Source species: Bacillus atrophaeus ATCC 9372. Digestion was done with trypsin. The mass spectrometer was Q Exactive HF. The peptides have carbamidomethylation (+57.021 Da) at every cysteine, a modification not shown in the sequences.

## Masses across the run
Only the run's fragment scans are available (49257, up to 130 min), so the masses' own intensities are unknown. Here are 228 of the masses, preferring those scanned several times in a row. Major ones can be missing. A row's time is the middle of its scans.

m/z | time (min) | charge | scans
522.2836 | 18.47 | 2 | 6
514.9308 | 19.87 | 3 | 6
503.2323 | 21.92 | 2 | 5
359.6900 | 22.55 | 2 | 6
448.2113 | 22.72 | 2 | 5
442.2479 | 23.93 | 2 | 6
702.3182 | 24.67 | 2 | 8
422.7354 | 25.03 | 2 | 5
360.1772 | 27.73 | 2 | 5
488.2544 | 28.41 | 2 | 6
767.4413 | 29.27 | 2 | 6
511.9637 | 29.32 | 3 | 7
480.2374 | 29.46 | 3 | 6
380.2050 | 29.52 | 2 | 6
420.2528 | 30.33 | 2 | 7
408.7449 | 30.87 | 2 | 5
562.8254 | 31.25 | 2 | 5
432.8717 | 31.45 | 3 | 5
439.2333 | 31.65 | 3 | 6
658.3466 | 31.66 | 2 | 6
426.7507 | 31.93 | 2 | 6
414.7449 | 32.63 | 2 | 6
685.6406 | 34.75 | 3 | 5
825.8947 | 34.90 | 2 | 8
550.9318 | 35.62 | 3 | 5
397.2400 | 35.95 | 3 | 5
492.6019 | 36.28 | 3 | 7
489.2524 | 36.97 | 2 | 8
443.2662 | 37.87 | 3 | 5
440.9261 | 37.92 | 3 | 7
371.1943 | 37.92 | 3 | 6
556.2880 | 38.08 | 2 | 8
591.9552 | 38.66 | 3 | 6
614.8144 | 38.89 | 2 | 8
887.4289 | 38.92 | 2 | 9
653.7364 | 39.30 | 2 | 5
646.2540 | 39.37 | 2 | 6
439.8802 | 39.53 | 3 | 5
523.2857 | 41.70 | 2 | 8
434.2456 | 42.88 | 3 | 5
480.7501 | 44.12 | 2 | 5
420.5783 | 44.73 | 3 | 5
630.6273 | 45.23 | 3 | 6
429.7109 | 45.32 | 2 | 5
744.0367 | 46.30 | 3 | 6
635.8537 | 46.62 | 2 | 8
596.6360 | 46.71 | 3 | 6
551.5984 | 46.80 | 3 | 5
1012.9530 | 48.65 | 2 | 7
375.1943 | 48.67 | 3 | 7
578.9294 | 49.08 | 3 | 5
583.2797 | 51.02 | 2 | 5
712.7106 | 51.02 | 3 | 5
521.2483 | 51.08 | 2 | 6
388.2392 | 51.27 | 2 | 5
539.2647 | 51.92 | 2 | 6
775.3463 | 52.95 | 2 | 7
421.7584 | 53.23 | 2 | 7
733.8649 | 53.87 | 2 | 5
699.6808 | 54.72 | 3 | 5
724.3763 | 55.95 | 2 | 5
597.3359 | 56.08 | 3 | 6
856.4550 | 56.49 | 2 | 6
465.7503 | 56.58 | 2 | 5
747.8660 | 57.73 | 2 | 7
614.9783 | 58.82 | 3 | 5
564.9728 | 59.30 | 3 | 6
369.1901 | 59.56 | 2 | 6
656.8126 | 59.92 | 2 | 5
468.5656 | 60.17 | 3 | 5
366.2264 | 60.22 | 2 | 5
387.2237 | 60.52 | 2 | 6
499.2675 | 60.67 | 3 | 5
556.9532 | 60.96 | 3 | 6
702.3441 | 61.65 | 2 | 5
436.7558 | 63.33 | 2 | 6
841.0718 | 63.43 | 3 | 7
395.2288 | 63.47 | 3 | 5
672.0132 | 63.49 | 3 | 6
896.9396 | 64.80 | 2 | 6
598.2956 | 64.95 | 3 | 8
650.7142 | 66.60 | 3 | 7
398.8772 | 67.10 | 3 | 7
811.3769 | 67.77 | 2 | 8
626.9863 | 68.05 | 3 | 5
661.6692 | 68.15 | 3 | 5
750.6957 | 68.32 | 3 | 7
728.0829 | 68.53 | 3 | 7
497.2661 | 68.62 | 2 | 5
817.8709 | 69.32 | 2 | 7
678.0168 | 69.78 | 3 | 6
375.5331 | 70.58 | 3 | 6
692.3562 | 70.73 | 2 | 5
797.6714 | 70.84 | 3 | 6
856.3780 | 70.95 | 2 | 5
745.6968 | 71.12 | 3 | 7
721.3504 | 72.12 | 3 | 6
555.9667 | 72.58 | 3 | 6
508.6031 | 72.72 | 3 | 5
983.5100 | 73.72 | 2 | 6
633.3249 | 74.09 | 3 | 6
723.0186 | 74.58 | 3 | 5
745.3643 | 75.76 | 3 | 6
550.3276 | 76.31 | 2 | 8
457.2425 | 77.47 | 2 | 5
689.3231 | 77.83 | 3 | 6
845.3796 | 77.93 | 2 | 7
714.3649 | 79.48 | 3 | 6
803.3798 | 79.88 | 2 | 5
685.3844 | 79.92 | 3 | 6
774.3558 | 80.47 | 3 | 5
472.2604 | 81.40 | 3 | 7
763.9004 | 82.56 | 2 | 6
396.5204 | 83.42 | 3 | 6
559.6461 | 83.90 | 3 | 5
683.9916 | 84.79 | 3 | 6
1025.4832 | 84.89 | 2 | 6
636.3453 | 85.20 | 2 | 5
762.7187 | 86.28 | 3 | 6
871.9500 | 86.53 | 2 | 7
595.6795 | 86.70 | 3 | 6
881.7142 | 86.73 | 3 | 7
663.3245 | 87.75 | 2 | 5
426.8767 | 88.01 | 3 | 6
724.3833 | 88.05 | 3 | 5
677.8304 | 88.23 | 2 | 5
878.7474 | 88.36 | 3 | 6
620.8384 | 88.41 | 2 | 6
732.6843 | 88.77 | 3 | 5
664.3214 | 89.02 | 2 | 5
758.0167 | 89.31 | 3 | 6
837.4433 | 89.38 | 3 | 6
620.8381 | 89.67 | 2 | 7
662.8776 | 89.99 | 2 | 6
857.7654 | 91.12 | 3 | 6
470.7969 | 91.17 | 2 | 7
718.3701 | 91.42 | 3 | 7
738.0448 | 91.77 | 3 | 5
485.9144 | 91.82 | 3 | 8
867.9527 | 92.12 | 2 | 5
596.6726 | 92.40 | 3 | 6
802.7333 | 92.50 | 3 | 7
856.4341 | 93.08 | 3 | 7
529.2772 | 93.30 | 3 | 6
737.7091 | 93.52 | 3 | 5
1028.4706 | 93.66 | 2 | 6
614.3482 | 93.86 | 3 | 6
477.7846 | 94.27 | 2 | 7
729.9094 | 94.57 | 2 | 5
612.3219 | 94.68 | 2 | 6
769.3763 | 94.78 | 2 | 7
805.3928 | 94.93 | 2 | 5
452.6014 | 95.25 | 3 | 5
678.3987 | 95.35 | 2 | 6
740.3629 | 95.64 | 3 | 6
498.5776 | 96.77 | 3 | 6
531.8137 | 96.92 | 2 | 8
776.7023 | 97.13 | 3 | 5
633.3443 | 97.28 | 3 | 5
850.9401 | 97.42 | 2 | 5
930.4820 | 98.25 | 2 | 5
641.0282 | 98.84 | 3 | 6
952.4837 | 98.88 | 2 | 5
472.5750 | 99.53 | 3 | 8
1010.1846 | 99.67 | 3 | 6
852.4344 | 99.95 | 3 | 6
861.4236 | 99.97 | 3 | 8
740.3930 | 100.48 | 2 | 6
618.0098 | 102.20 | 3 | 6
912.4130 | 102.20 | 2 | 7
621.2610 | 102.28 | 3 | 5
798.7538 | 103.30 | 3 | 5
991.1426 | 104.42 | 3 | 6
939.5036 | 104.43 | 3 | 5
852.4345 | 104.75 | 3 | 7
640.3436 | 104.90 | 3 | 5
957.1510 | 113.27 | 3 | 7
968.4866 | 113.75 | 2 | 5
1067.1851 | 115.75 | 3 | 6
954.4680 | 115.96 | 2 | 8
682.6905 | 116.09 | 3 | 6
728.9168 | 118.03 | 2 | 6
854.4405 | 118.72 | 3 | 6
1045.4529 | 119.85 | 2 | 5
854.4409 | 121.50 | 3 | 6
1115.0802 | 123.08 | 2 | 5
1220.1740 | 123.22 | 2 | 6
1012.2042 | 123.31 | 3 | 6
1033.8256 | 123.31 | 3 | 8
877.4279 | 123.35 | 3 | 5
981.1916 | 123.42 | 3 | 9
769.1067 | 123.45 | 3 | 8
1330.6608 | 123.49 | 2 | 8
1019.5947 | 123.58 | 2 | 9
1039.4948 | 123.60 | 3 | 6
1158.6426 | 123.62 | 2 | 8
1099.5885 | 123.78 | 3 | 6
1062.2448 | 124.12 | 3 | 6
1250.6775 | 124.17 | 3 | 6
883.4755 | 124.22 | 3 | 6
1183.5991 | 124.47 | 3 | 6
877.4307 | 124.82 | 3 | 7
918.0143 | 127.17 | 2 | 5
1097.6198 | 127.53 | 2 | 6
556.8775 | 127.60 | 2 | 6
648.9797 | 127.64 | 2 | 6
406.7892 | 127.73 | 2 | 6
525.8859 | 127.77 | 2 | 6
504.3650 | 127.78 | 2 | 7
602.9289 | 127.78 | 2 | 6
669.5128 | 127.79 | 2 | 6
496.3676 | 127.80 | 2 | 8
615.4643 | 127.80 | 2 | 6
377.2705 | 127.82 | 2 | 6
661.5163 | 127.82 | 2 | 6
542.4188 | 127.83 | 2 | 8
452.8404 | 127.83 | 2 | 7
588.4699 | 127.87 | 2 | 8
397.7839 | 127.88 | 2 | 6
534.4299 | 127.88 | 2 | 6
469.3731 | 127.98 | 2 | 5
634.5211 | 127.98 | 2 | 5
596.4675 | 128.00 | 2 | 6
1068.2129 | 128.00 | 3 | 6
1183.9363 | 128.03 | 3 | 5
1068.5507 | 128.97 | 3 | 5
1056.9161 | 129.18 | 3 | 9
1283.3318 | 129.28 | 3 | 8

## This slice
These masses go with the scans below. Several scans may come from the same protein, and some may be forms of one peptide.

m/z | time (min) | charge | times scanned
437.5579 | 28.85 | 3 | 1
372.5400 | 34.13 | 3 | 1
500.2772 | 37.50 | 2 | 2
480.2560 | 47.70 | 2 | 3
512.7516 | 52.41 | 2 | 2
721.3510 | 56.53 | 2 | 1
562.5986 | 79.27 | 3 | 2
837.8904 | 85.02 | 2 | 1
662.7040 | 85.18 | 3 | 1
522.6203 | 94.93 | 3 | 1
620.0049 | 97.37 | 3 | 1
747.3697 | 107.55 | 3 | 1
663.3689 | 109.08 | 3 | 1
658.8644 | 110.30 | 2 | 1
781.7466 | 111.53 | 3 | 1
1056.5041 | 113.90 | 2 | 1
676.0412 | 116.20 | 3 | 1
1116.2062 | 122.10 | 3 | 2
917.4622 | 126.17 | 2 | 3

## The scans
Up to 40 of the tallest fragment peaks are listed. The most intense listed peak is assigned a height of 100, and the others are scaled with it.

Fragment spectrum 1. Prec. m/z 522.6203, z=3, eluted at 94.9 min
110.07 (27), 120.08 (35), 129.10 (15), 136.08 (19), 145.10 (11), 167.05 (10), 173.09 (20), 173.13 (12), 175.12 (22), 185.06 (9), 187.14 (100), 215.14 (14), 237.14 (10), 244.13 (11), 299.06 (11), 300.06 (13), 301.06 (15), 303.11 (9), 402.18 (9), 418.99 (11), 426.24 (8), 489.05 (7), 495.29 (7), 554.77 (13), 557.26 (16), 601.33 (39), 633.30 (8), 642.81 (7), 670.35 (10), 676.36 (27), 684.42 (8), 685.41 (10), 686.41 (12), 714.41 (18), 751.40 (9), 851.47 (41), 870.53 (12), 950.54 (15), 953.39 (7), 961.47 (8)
Explained peaks: y1+ +R at 175.12 | y5+ at 601.33 | y6+ +L at 714.41 | y7+ +H at 851.47 | y7++ at 426.24 | y8+ +V at 950.54 | y12++ at 676.36 | b2+ +TL at 215.14 | y4-NH3++ at 244.13 | a2+ at 187.14 | VH internal at 237.14 | GMN internal at 303.11 | GMNV internal at 402.18 | Imm-H at 110.07
Sequence: TLGMNVVHLPELSR
Confidence: probable
Alternatives: none in contention

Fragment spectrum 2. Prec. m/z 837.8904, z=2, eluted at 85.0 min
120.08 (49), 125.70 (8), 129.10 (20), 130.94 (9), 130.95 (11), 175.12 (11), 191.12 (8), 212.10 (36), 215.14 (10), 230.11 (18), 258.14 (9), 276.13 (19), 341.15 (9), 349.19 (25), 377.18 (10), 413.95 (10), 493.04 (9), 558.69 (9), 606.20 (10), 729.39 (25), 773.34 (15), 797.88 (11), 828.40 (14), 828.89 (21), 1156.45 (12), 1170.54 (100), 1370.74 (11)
Explained peaks: y6+ at 729.39 | y10+ at 1170.54 | b3+ +ASA at 230.11 | b4+ +F at 377.18 | y1-H2O+ at 129.10 | y2-H2O+ at 258.14 | b3-H2O+ at 212.10 | a4+ at 349.19 | parent-H2O++ at 828.89 | FQ internal at 276.13 | Imm-F at 120.08
Sequence: ASAFQPNDDGPWIEK
Confidence: probable
Alternatives: none in contention

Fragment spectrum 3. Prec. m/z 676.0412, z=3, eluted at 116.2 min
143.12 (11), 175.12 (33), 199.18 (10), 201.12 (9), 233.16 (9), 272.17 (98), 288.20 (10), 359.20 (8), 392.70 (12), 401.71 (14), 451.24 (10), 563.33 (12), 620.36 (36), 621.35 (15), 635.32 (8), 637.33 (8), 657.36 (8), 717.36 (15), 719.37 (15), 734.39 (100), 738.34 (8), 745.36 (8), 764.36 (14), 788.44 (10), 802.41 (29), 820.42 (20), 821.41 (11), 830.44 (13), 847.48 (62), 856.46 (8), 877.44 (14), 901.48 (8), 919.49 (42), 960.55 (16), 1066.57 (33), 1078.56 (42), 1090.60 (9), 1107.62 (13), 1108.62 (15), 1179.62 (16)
Explained peaks: y1+ +R at 175.12 | y2+ +L at 288.20 | y4+ +FQ at 563.33 | y5+ +G at 620.36 | y6+ +N at 734.39 | y7+ +L at 847.48 | y8+ +L at 960.55 | y9+ +F at 1107.62 | b6+ at 719.37 | b7+ +T at 820.42 | b8+ +V at 919.49 | b9+ +F at 1066.57 | y6-NH3+ at 717.36 | y7-NH3+ at 830.44 | y9-NH3+ at 1090.60 | b7-H2O+ at 802.41 | b7-H2O++ at 401.71 | b8-H2O+ at 901.48 | b8-H2O++ at 451.24 | VT internal at 201.12 | y9+ isotope at 1108.62
Sequence: KENTFVTVFLLNGFQLR
Confidence: confident
Alternatives: none in contention

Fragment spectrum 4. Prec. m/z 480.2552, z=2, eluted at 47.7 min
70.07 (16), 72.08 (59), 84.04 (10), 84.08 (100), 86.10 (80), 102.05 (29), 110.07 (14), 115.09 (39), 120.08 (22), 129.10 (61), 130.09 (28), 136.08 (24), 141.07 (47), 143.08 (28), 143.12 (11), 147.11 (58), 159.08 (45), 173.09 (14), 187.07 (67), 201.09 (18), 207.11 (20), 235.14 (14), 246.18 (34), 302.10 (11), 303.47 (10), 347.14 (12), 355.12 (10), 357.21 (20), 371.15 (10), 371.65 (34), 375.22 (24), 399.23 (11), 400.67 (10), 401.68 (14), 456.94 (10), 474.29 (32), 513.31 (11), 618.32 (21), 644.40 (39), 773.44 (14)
Explained peaks: y1+ +K at 147.11 | y2+ +V at 246.18 | y3+ +E at 375.22 | y4+ +V at 474.29 | y6+ +GI at 644.40 | y7+ +E at 773.44 | b2+ +AD at 187.07 | y1-H2O+ at 129.10 | y1-NH3+ at 130.09 | y3-H2O+ at 357.21 | b4-H2O+ at 355.12 | a2+ at 159.08 | DEG internal at 302.10 | EGIV internal at 399.23 | Imm-V at 72.08 | Imm-E-H2O at 84.04 | Imm-K-NH3 at 84.08 | Imm-L/I at 86.10 | Imm-E at 102.05
Sequence: ADEGIVEVK
Confidence: confident
Alternatives: none in contention

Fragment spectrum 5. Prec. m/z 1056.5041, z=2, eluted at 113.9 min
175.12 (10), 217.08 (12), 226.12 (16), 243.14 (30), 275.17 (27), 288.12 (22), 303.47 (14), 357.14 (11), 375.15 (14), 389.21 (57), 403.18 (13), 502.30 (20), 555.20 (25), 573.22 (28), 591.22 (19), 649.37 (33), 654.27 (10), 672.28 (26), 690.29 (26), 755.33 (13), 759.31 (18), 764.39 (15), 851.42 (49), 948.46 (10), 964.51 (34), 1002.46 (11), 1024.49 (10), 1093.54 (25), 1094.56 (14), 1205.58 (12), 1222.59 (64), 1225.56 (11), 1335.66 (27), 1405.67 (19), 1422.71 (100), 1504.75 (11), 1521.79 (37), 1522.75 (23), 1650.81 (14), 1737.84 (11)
Explained peaks: y2+ +KQ at 275.17 | y3+ +N at 389.21 | y4+ +I at 502.30 | y5+ +F at 649.37 | y6+ +D at 764.39 | y7+ +S at 851.42 | y8+ +L at 964.51 | y9+ +E at 1093.54 | y10+ +E at 1222.59 | y11+ +I at 1335.66 | y12+ +S at 1422.71 | y13+ +V at 1521.79 | y14+ +E at 1650.81 | y15+ +S at 1737.84 | b3+ +TGE at 288.12 | b4+ +S at 375.15 | b6+ +SE at 591.22 | b7+ +V at 690.29 | y10-NH3+ at 1205.58 | y12-NH3+ at 1405.67 | y13-NH3+ at 1504.75 | b4-H2O+ at 357.14 | b6-H2O+ at 573.22 | b7-H2O+ at 672.28 | b8-H2O+ at 759.31 | ES internal at 217.08 | NK internal at 243.14 | SSEV internal at 403.18
Sequence: TGESSEVSIEELSDFINKQ
Confidence: confident
Alternatives: none in contention

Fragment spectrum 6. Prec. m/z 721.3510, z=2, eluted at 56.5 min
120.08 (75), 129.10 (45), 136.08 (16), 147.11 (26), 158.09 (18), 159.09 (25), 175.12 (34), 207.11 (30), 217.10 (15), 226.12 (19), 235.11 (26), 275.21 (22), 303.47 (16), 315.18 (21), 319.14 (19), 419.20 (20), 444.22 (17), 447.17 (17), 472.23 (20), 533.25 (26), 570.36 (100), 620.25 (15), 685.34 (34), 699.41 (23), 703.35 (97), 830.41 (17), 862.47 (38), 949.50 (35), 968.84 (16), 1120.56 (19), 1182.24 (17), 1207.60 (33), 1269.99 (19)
Explained peaks: y1+ +K at 147.11 | y5+ at 570.36 | y6+ +E at 699.41 | y7+ +Y at 862.47 | y8+ +S at 949.50 | y10+ +GN at 1120.56 | y11+ +S at 1207.60 | b2+ +FS at 235.11 | y1-H2O+ at 129.10 | b2-H2O+ at 217.10 | a2+ at 207.11 | PQ internal at 226.12 | Imm-F at 120.08 | Imm-Y at 136.08
Sequence: FSSGNSYEPQVVK
Confidence: confident
Alternatives: none in contention

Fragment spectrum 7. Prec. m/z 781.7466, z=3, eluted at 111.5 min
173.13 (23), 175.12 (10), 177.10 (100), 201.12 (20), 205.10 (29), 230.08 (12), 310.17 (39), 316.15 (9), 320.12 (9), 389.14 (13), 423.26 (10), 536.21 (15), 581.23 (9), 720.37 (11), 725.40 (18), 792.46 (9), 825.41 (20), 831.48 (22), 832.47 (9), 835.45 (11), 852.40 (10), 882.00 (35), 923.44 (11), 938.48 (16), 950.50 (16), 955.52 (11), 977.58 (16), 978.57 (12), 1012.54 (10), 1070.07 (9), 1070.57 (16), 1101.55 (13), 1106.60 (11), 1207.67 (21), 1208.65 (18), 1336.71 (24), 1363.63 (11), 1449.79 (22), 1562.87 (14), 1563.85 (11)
Explained peaks: y2+ +YK at 310.17 | y3+ +I at 423.26 | y6+ +QQL at 792.46 | y8+ +GK at 977.58 | y10+ +TE at 1207.67 | y11+ +E at 1336.71 | y12+ +L at 1449.79 | y12++ at 725.40 | y13+ +L at 1562.87 | y14++ +V at 831.48 | y15++ +T at 882.00 | y16++ +F at 955.52 | y17++ +N at 1012.54 | y18++ +D at 1070.07 | b2+ +GF at 205.10 | b3+ +D at 320.12 | b5+ +NF at 581.23 | a2+ at 177.10 | TV-CO internal at 173.13 | TV internal at 201.12 | DN internal at 230.08 | y18++ isotope at 1070.57
Sequence: GFDNFTVLLETEGKQQLIYK
Confidence: confident
Alternatives: none in contention

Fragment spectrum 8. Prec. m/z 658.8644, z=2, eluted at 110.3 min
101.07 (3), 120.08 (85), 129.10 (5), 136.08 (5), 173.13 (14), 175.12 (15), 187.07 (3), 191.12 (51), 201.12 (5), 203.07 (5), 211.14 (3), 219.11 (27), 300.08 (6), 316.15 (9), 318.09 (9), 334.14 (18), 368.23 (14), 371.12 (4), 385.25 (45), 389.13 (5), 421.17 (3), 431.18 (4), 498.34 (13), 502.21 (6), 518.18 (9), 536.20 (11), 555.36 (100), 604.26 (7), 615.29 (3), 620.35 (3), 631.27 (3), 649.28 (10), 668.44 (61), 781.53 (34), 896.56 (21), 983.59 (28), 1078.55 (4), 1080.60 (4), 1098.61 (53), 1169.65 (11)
Explained peaks: y1+ +R at 175.12 | y3+ +PI at 385.25 | y4+ +L at 498.34 | y5+ +G at 555.36 | y6+ +I at 668.44 | y7+ +L at 781.53 | y8+ +D at 896.56 | y9+ +S at 983.59 | y10+ +D at 1098.61 | y11+ +A at 1169.65 | b2+ +FA at 219.11 | b3+ +D at 334.14 | b4+ +S at 421.17 | b5+ +D at 536.20 | b6+ +L at 649.28 | y3-NH3+ at 368.23 | y10-H2O+ at 1080.60 | b5-H2O+ at 518.18 | b6-H2O+ at 631.27 | a2+ at 191.12 | AD internal at 187.07 | DS internal at 203.07 | LP internal at 211.14 | DSD-H2O internal at 300.08 | SDL internal at 316.15 | DSD internal at 318.09 | ADSD internal at 389.13 | DSDL internal at 431.18 | Imm-F at 120.08
Sequence: FADSDLIGLPIR
Confidence: confident
Alternatives: none in contention

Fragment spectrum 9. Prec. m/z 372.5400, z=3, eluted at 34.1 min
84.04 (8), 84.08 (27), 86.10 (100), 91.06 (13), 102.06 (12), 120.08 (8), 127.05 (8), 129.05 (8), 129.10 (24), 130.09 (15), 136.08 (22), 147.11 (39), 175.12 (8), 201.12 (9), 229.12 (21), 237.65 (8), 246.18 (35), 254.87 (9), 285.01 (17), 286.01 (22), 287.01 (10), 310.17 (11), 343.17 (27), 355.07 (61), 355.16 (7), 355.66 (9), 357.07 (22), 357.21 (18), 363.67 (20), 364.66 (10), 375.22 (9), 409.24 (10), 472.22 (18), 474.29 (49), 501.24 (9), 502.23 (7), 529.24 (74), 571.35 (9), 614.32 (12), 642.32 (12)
Relative to scan 4, the neutral mass is about 156.10 Da heavier. Recurring here: scan 4's y1+, y2+, y3+ and y4+. Moved by the same mass: scan 4's b2+ to 343.17 (b3+ here).
Explained peaks: y1+ +K at 147.11 | y2+ +V at 246.18 | y3+ +E at 375.22 | y4+ +V at 474.29 | y4++ at 237.65 | b3+ +RAD at 343.17 | b4+ +E at 472.22 | b5+ +G at 529.24 | b6+ +I at 642.32 | y1-H2O+ at 129.10 | y1-NH3+ at 130.09 | y3-H2O+ at 357.21 | a5+ at 501.24 | a6+ at 614.32 | VE-CO internal at 201.12 | VE internal at 229.12 | Imm-E-H2O at 84.04 | Imm-K-NH3 at 84.08 | Imm-L/I at 86.10 | Imm-E at 102.06
Sequence: RADEGIVEVK
Confidence: confident
Alternatives: none in contention

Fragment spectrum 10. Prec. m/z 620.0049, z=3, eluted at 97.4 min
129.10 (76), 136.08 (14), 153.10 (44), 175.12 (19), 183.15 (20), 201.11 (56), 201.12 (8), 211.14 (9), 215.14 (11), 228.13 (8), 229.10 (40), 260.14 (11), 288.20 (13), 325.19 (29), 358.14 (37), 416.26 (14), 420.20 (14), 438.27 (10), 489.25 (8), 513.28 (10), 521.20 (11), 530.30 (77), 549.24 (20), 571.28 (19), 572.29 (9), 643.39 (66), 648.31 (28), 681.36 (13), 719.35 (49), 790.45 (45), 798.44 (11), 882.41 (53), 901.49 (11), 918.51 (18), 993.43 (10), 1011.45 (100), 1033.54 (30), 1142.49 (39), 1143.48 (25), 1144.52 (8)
Explained peaks: y1+ +R at 175.12 | y2+ +I at 288.20 | y3+ +Q at 416.26 | y4+ +N at 530.30 | y5+ +L at 643.39 | y6+ +F at 790.45 | y7+ +Q at 918.51 | y8+ +D at 1033.54 | b2+ +MK at 260.14 | y4-NH3+ at 513.28 | y7-NH3+ at 901.49 | y9-H2O++ at 572.29 | PIN internal at 325.19 | PINI internal at 438.27 | PINIQD internal at 681.36
Sequence: MKPINIQDQFLNQIR
Confidence: confident
Alternatives: none in contention

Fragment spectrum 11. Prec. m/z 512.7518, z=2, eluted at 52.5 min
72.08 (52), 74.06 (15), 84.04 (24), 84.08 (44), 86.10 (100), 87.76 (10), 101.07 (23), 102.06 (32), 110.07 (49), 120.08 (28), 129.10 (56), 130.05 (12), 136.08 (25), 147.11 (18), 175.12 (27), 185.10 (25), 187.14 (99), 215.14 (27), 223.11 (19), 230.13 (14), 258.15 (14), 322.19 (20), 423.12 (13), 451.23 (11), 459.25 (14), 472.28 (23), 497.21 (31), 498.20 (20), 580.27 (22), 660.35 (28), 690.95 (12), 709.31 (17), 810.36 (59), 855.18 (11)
Explained peaks: y1+ +R at 175.12 | y2+ +F at 322.19 | y3+ +E at 451.23 | y4+ +E at 580.27 | y5+ +E at 709.31 | y6+ +T at 810.36 | b2+ +TL at 215.14 | a1+ at 74.06 | a2+ at 187.14 | Imm-E-H2O at 84.04 | Imm-L/I at 86.10 | Imm-E at 102.06 | Imm-F at 120.08
Sequence: TLTEEEFR
Confidence: confident
Alternatives: none in contention

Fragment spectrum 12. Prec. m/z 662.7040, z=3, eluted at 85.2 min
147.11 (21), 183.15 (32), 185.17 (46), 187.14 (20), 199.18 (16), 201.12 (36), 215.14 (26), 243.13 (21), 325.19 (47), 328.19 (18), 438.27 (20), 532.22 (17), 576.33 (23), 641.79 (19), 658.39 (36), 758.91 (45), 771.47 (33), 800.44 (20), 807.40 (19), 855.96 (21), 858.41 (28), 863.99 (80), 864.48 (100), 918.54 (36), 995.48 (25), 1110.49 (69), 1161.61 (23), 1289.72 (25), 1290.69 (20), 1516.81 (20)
Against scan 10, the neutral mass is about 128.10 Da heavier. Shifted by that mass: scan 10's y4+ to 658.39 (y5+ here), y5+ to 771.47 (y6+ here), y6+ to 918.54 (y7+ here).
Explained peaks: y1+ +K at 147.11 | y5+ at 658.39 | y6+ +L at 771.47 | y7+ +F at 918.54 | y9+ +DQ at 1161.61 | y10+ +Q at 1289.72 | y12+ +NI at 1516.81 | y12++ at 758.91 | y14++ +PI at 863.99 | PIN internal at 325.19 | PINI internal at 438.27
Sequence: MKPINIQDQFLNQIRK
Confidence: probable
Alternatives: none in contention

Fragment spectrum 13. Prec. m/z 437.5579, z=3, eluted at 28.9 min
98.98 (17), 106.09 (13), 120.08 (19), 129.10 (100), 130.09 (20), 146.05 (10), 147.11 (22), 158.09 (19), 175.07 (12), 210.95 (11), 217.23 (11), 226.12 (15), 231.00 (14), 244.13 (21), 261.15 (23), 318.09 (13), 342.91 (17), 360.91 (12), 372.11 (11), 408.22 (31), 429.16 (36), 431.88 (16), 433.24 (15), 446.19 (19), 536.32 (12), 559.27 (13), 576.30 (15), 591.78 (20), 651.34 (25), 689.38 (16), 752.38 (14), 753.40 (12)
Explained peaks: y1+ +K at 147.11 | y2+ +N at 261.15 | y3+ +F at 408.22 | y4+ +K at 536.32 | y5+ +D at 651.34 | y6+ +T at 752.38 | y7++ +L at 433.24 | y10++ +DSD at 591.78 | b2+ +KD at 244.13 | b4+ +SD at 446.19 | b5+ +L at 559.27 | y1-H2O+ at 129.10 | y1-NH3+ at 130.09 | b2-H2O+ at 226.12 | b4-NH3+ at 429.16 | parent-NH3+++ at 431.88 | DSD internal at 318.09 | Imm-F at 120.08
Sequence: KDSDLTDKFNK
Confidence: confident
Alternatives: none in contention

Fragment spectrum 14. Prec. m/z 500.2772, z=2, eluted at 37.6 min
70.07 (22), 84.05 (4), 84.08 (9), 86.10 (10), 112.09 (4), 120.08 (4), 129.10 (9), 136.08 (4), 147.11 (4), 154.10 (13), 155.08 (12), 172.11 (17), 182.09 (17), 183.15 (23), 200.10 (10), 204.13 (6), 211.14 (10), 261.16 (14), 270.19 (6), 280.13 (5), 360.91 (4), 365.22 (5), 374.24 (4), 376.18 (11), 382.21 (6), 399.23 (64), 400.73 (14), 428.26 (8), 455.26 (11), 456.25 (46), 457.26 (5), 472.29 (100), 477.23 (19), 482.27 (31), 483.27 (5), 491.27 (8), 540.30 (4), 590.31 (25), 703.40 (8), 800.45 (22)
Explained peaks: y1+ +K at 147.11 | b4+ at 482.27 | y1-H2O+ at 129.10 | parent-H2O++ at 491.27 | Imm-P at 70.07 | Imm-E-H2O at 84.05 | Imm-K-NH3 at 84.08 | Imm-L/I at 86.10 | Imm-R-NH3 at 112.09
Sequence: RVPEEELK
Confidence: unlikely
Alternatives: none in contention

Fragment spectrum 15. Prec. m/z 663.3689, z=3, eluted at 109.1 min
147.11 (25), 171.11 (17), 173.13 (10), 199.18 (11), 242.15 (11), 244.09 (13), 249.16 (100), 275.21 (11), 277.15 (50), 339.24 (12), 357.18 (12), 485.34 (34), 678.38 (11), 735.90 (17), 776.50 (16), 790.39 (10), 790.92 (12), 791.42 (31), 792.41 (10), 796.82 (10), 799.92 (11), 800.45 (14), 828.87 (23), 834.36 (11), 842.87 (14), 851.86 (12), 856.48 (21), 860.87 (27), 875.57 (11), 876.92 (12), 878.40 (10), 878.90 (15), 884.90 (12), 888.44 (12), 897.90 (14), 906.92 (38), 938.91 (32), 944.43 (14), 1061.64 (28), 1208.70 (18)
Explained peaks: y1+ +K at 147.11 | y2+ +K at 275.21 | y4+ +PL at 485.34 | y6+ +YK at 776.50 | y7+ +V at 875.57 | y9+ +GE at 1061.64 | y10+ +F at 1208.70 | y11++ +F at 678.38 | y12++ +D at 735.90 | y13++ +Q at 799.92 | y14++ +I at 856.48 | b2+ +YL at 277.15 | y13-H2O++ at 790.92 | y13-NH3++ at 791.42 | a2+ at 249.16 | IQ internal at 242.15 | QD internal at 244.09 | KPL internal at 339.24 | IQD internal at 357.18
Sequence: YLIQDFFGEVYKPLKK
Confidence: confident
Alternatives: none in contention

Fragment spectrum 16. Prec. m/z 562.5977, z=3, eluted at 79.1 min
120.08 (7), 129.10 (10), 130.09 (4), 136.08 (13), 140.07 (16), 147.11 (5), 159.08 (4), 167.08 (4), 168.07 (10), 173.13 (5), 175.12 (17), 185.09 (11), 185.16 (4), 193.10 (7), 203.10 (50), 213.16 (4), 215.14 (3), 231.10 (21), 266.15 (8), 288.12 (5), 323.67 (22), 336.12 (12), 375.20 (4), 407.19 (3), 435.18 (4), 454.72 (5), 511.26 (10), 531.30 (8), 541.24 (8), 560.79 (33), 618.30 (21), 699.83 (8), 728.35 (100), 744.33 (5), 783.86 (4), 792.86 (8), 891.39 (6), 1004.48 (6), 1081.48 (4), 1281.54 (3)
Explained peaks: y1+ +R at 175.12 | y3+ +AE at 375.20 | y4+ +R at 531.30 | y4++ at 266.15 | y5++ +D at 323.67 | y7++ +FD at 454.72 | y8++ +L at 511.26 | y9++ +V at 560.79 | y10++ +D at 618.30 | y11++ +Y at 699.83 | y12++ +G at 728.35 | y13++ +E at 792.86 | b2+ +TE at 231.10 | b3+ +G at 288.12 | y7-NH3+ at 891.39 | y8-NH3+ at 1004.48 | y13-H2O++ at 783.86 | a2+ at 203.10 | VL-CO internal at 185.16 | VL internal at 213.16 | GYD internal at 336.12 | Imm-F at 120.08 | Imm-Y at 136.08
Sequence: TEGYDVLFDDRAER
Confidence: confident
Alternatives: none in contention

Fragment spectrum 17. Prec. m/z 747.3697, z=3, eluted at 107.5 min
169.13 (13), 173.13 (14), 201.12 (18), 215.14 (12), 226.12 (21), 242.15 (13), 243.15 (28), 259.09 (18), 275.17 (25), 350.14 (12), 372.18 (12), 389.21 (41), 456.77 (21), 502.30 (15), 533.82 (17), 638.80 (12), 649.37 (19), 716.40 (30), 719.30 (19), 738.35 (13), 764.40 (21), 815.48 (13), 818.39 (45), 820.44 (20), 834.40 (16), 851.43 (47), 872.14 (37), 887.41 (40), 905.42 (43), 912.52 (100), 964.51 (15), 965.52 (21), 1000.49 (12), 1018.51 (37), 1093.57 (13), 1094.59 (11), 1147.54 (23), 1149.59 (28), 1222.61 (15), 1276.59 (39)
Against scan 5, the neutral mass is about 128.09 Da heavier. The peaks in common include that scan's y2+, y3+, y4+, y5+, y6+, y7+, y8+ and y10+. Moved by the same mass: scan 5's b7+ to 818.39 (b8+ here).
Explained peaks: y2+ +KQ at 275.17 | y3+ +N at 389.21 | y4+ +I at 502.30 | y5+ +F at 649.37 | y6+ +D at 764.40 | y7+ +S at 851.43 | y8+ +L at 964.51 | y9+ +E at 1093.57 | y10+ +E at 1222.61 | b8+ at 818.39 | b9+ +S at 905.42 | b10+ +I at 1018.51 | b11+ +E at 1147.54 | b12+ +E at 1276.59 | b12++ at 638.80 | y3-NH3+ at 372.18 | y7-NH3+ at 834.40 | b9-H2O+ at 887.41 | b10-H2O+ at 1000.49 | SI-CO internal at 173.13 | SI internal at 201.12 | NK internal at 243.15 | EE internal at 259.09 | SDF internal at 350.14
Sequence: KTGESSEVSIEELSDFINKQ
Confidence: confident
Alternatives: none in contention

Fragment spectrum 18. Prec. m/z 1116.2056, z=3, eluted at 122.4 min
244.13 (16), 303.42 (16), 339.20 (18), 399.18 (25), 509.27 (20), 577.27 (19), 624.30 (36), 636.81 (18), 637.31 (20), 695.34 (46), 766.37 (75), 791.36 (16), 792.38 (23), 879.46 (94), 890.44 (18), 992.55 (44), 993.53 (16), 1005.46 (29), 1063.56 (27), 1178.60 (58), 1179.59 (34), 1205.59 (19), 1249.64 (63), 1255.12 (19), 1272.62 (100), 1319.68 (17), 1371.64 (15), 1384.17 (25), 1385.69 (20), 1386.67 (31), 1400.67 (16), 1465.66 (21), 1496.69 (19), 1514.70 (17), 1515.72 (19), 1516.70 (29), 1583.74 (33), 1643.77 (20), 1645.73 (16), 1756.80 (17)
Explained peaks: y4+ at 577.27 | y6+ +VD at 791.36 | y7+ +V at 890.44 | y8+ +D at 1005.46 | y11+ +PGI at 1272.62 | y11++ at 636.81 | y12+ +L at 1385.69 | y14+ +EE at 1643.77 | y26++ at 1515.72 | b4-H2O+ at 399.18 | y11++ isotope at 637.31
Sequence: SDLTYEEVSLVSEHLEELPGIDVVDDWTR at M+1
Confidence: probable
Alternatives: none in contention

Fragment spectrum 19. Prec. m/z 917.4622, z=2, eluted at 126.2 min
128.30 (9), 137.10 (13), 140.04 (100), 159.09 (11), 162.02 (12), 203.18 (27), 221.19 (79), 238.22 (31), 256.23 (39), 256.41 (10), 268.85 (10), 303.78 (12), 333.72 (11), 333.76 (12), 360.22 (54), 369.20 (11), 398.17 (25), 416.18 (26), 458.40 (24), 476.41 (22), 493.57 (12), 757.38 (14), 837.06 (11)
Explained peaks: -
Sequence: none found

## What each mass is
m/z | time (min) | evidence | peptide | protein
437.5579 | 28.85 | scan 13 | KDSDLTDKFNK | High affinity arginine ABC transporter binding lipoprotein (A0ABM5LZ24)
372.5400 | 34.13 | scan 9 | RADEGIVEVK | proS
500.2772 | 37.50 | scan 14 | RVPEEELK (only a guess) | serine-type D-Ala-D-Ala carboxypeptidase (A0ABM5LVW7), if the peptide is right
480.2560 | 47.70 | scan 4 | ADEGIVEVK | proS
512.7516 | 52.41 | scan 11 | TLTEEEFR | Sulfur transferase (A0ABM5LZA4)
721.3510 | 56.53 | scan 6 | FSSGNSYEPQVVK | serine-type D-Ala-D-Ala carboxypeptidase (A0ABM5LVW7)
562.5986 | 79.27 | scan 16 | TEGYDVLFDDRAER | proS
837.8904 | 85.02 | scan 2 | ASAFQPNDDGPWIEK | asparagine synthase (glutamine-hydrolyzing) (A0ABM5LV99)
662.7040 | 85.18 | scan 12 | MKPINIQDQFLNQIRK | hfq
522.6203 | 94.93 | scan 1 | TLGMNVVHLPELSR | Carbon starvation protein CstA (A0ABM5LZZ6)
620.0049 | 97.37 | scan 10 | MKPINIQDQFLNQIR | hfq
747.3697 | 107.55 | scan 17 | KTGESSEVSIEELSDFINKQ | proS
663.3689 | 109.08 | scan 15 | YLIQDFFGEVYKPLKK | Carbon starvation protein CstA (A0ABM5LZZ6)
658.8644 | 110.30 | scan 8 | FADSDLIGLPIR | proS
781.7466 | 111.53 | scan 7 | GFDNFTVLLETEGKQQLIYK | hfq
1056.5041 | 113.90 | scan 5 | TGESSEVSIEELSDFINKQ | proS
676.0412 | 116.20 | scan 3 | KENTFVTVFLLNGFQLR | hfq
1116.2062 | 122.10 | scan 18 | SDLTYEEVSLVSEHLEELPGIDVVDDWTR at M+1 | serine-type D-Ala-D-Ala carboxypeptidase (A0ABM5LVW7)
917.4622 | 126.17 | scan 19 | no label | -

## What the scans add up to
- Scans 1 and 15: 2 peptides of Carbon starvation protein CstA (BATR1942_12115, A0ABM5LZZ6). These scans cover residues 368-381 and 443-458 of its 598 residues.
- Scans 3, 7, 10 and 12: 4 peptides of RNA-binding protein Hfq (hfq, A0ABM5LWJ5). These scans cover residues 1-32 and 37-56 of its 73 residues.
- Scans 4, 5, 8, 9, 16 and 17: 6 peptides of Proline--tRNA ligase (proS, A0ABN3Z888). These scans cover residues 498-511, 516-527, 533-542 and 545-564 of its 564 residues.
- Scans 6 and 18: 2 peptides of serine-type D-Ala-D-Ala carboxypeptidase (BATR1942_04755, A0ABM5LVW7). These scans cover residues 185-197 and 226-254 of its 706 residues. Scan 14 may belong here too.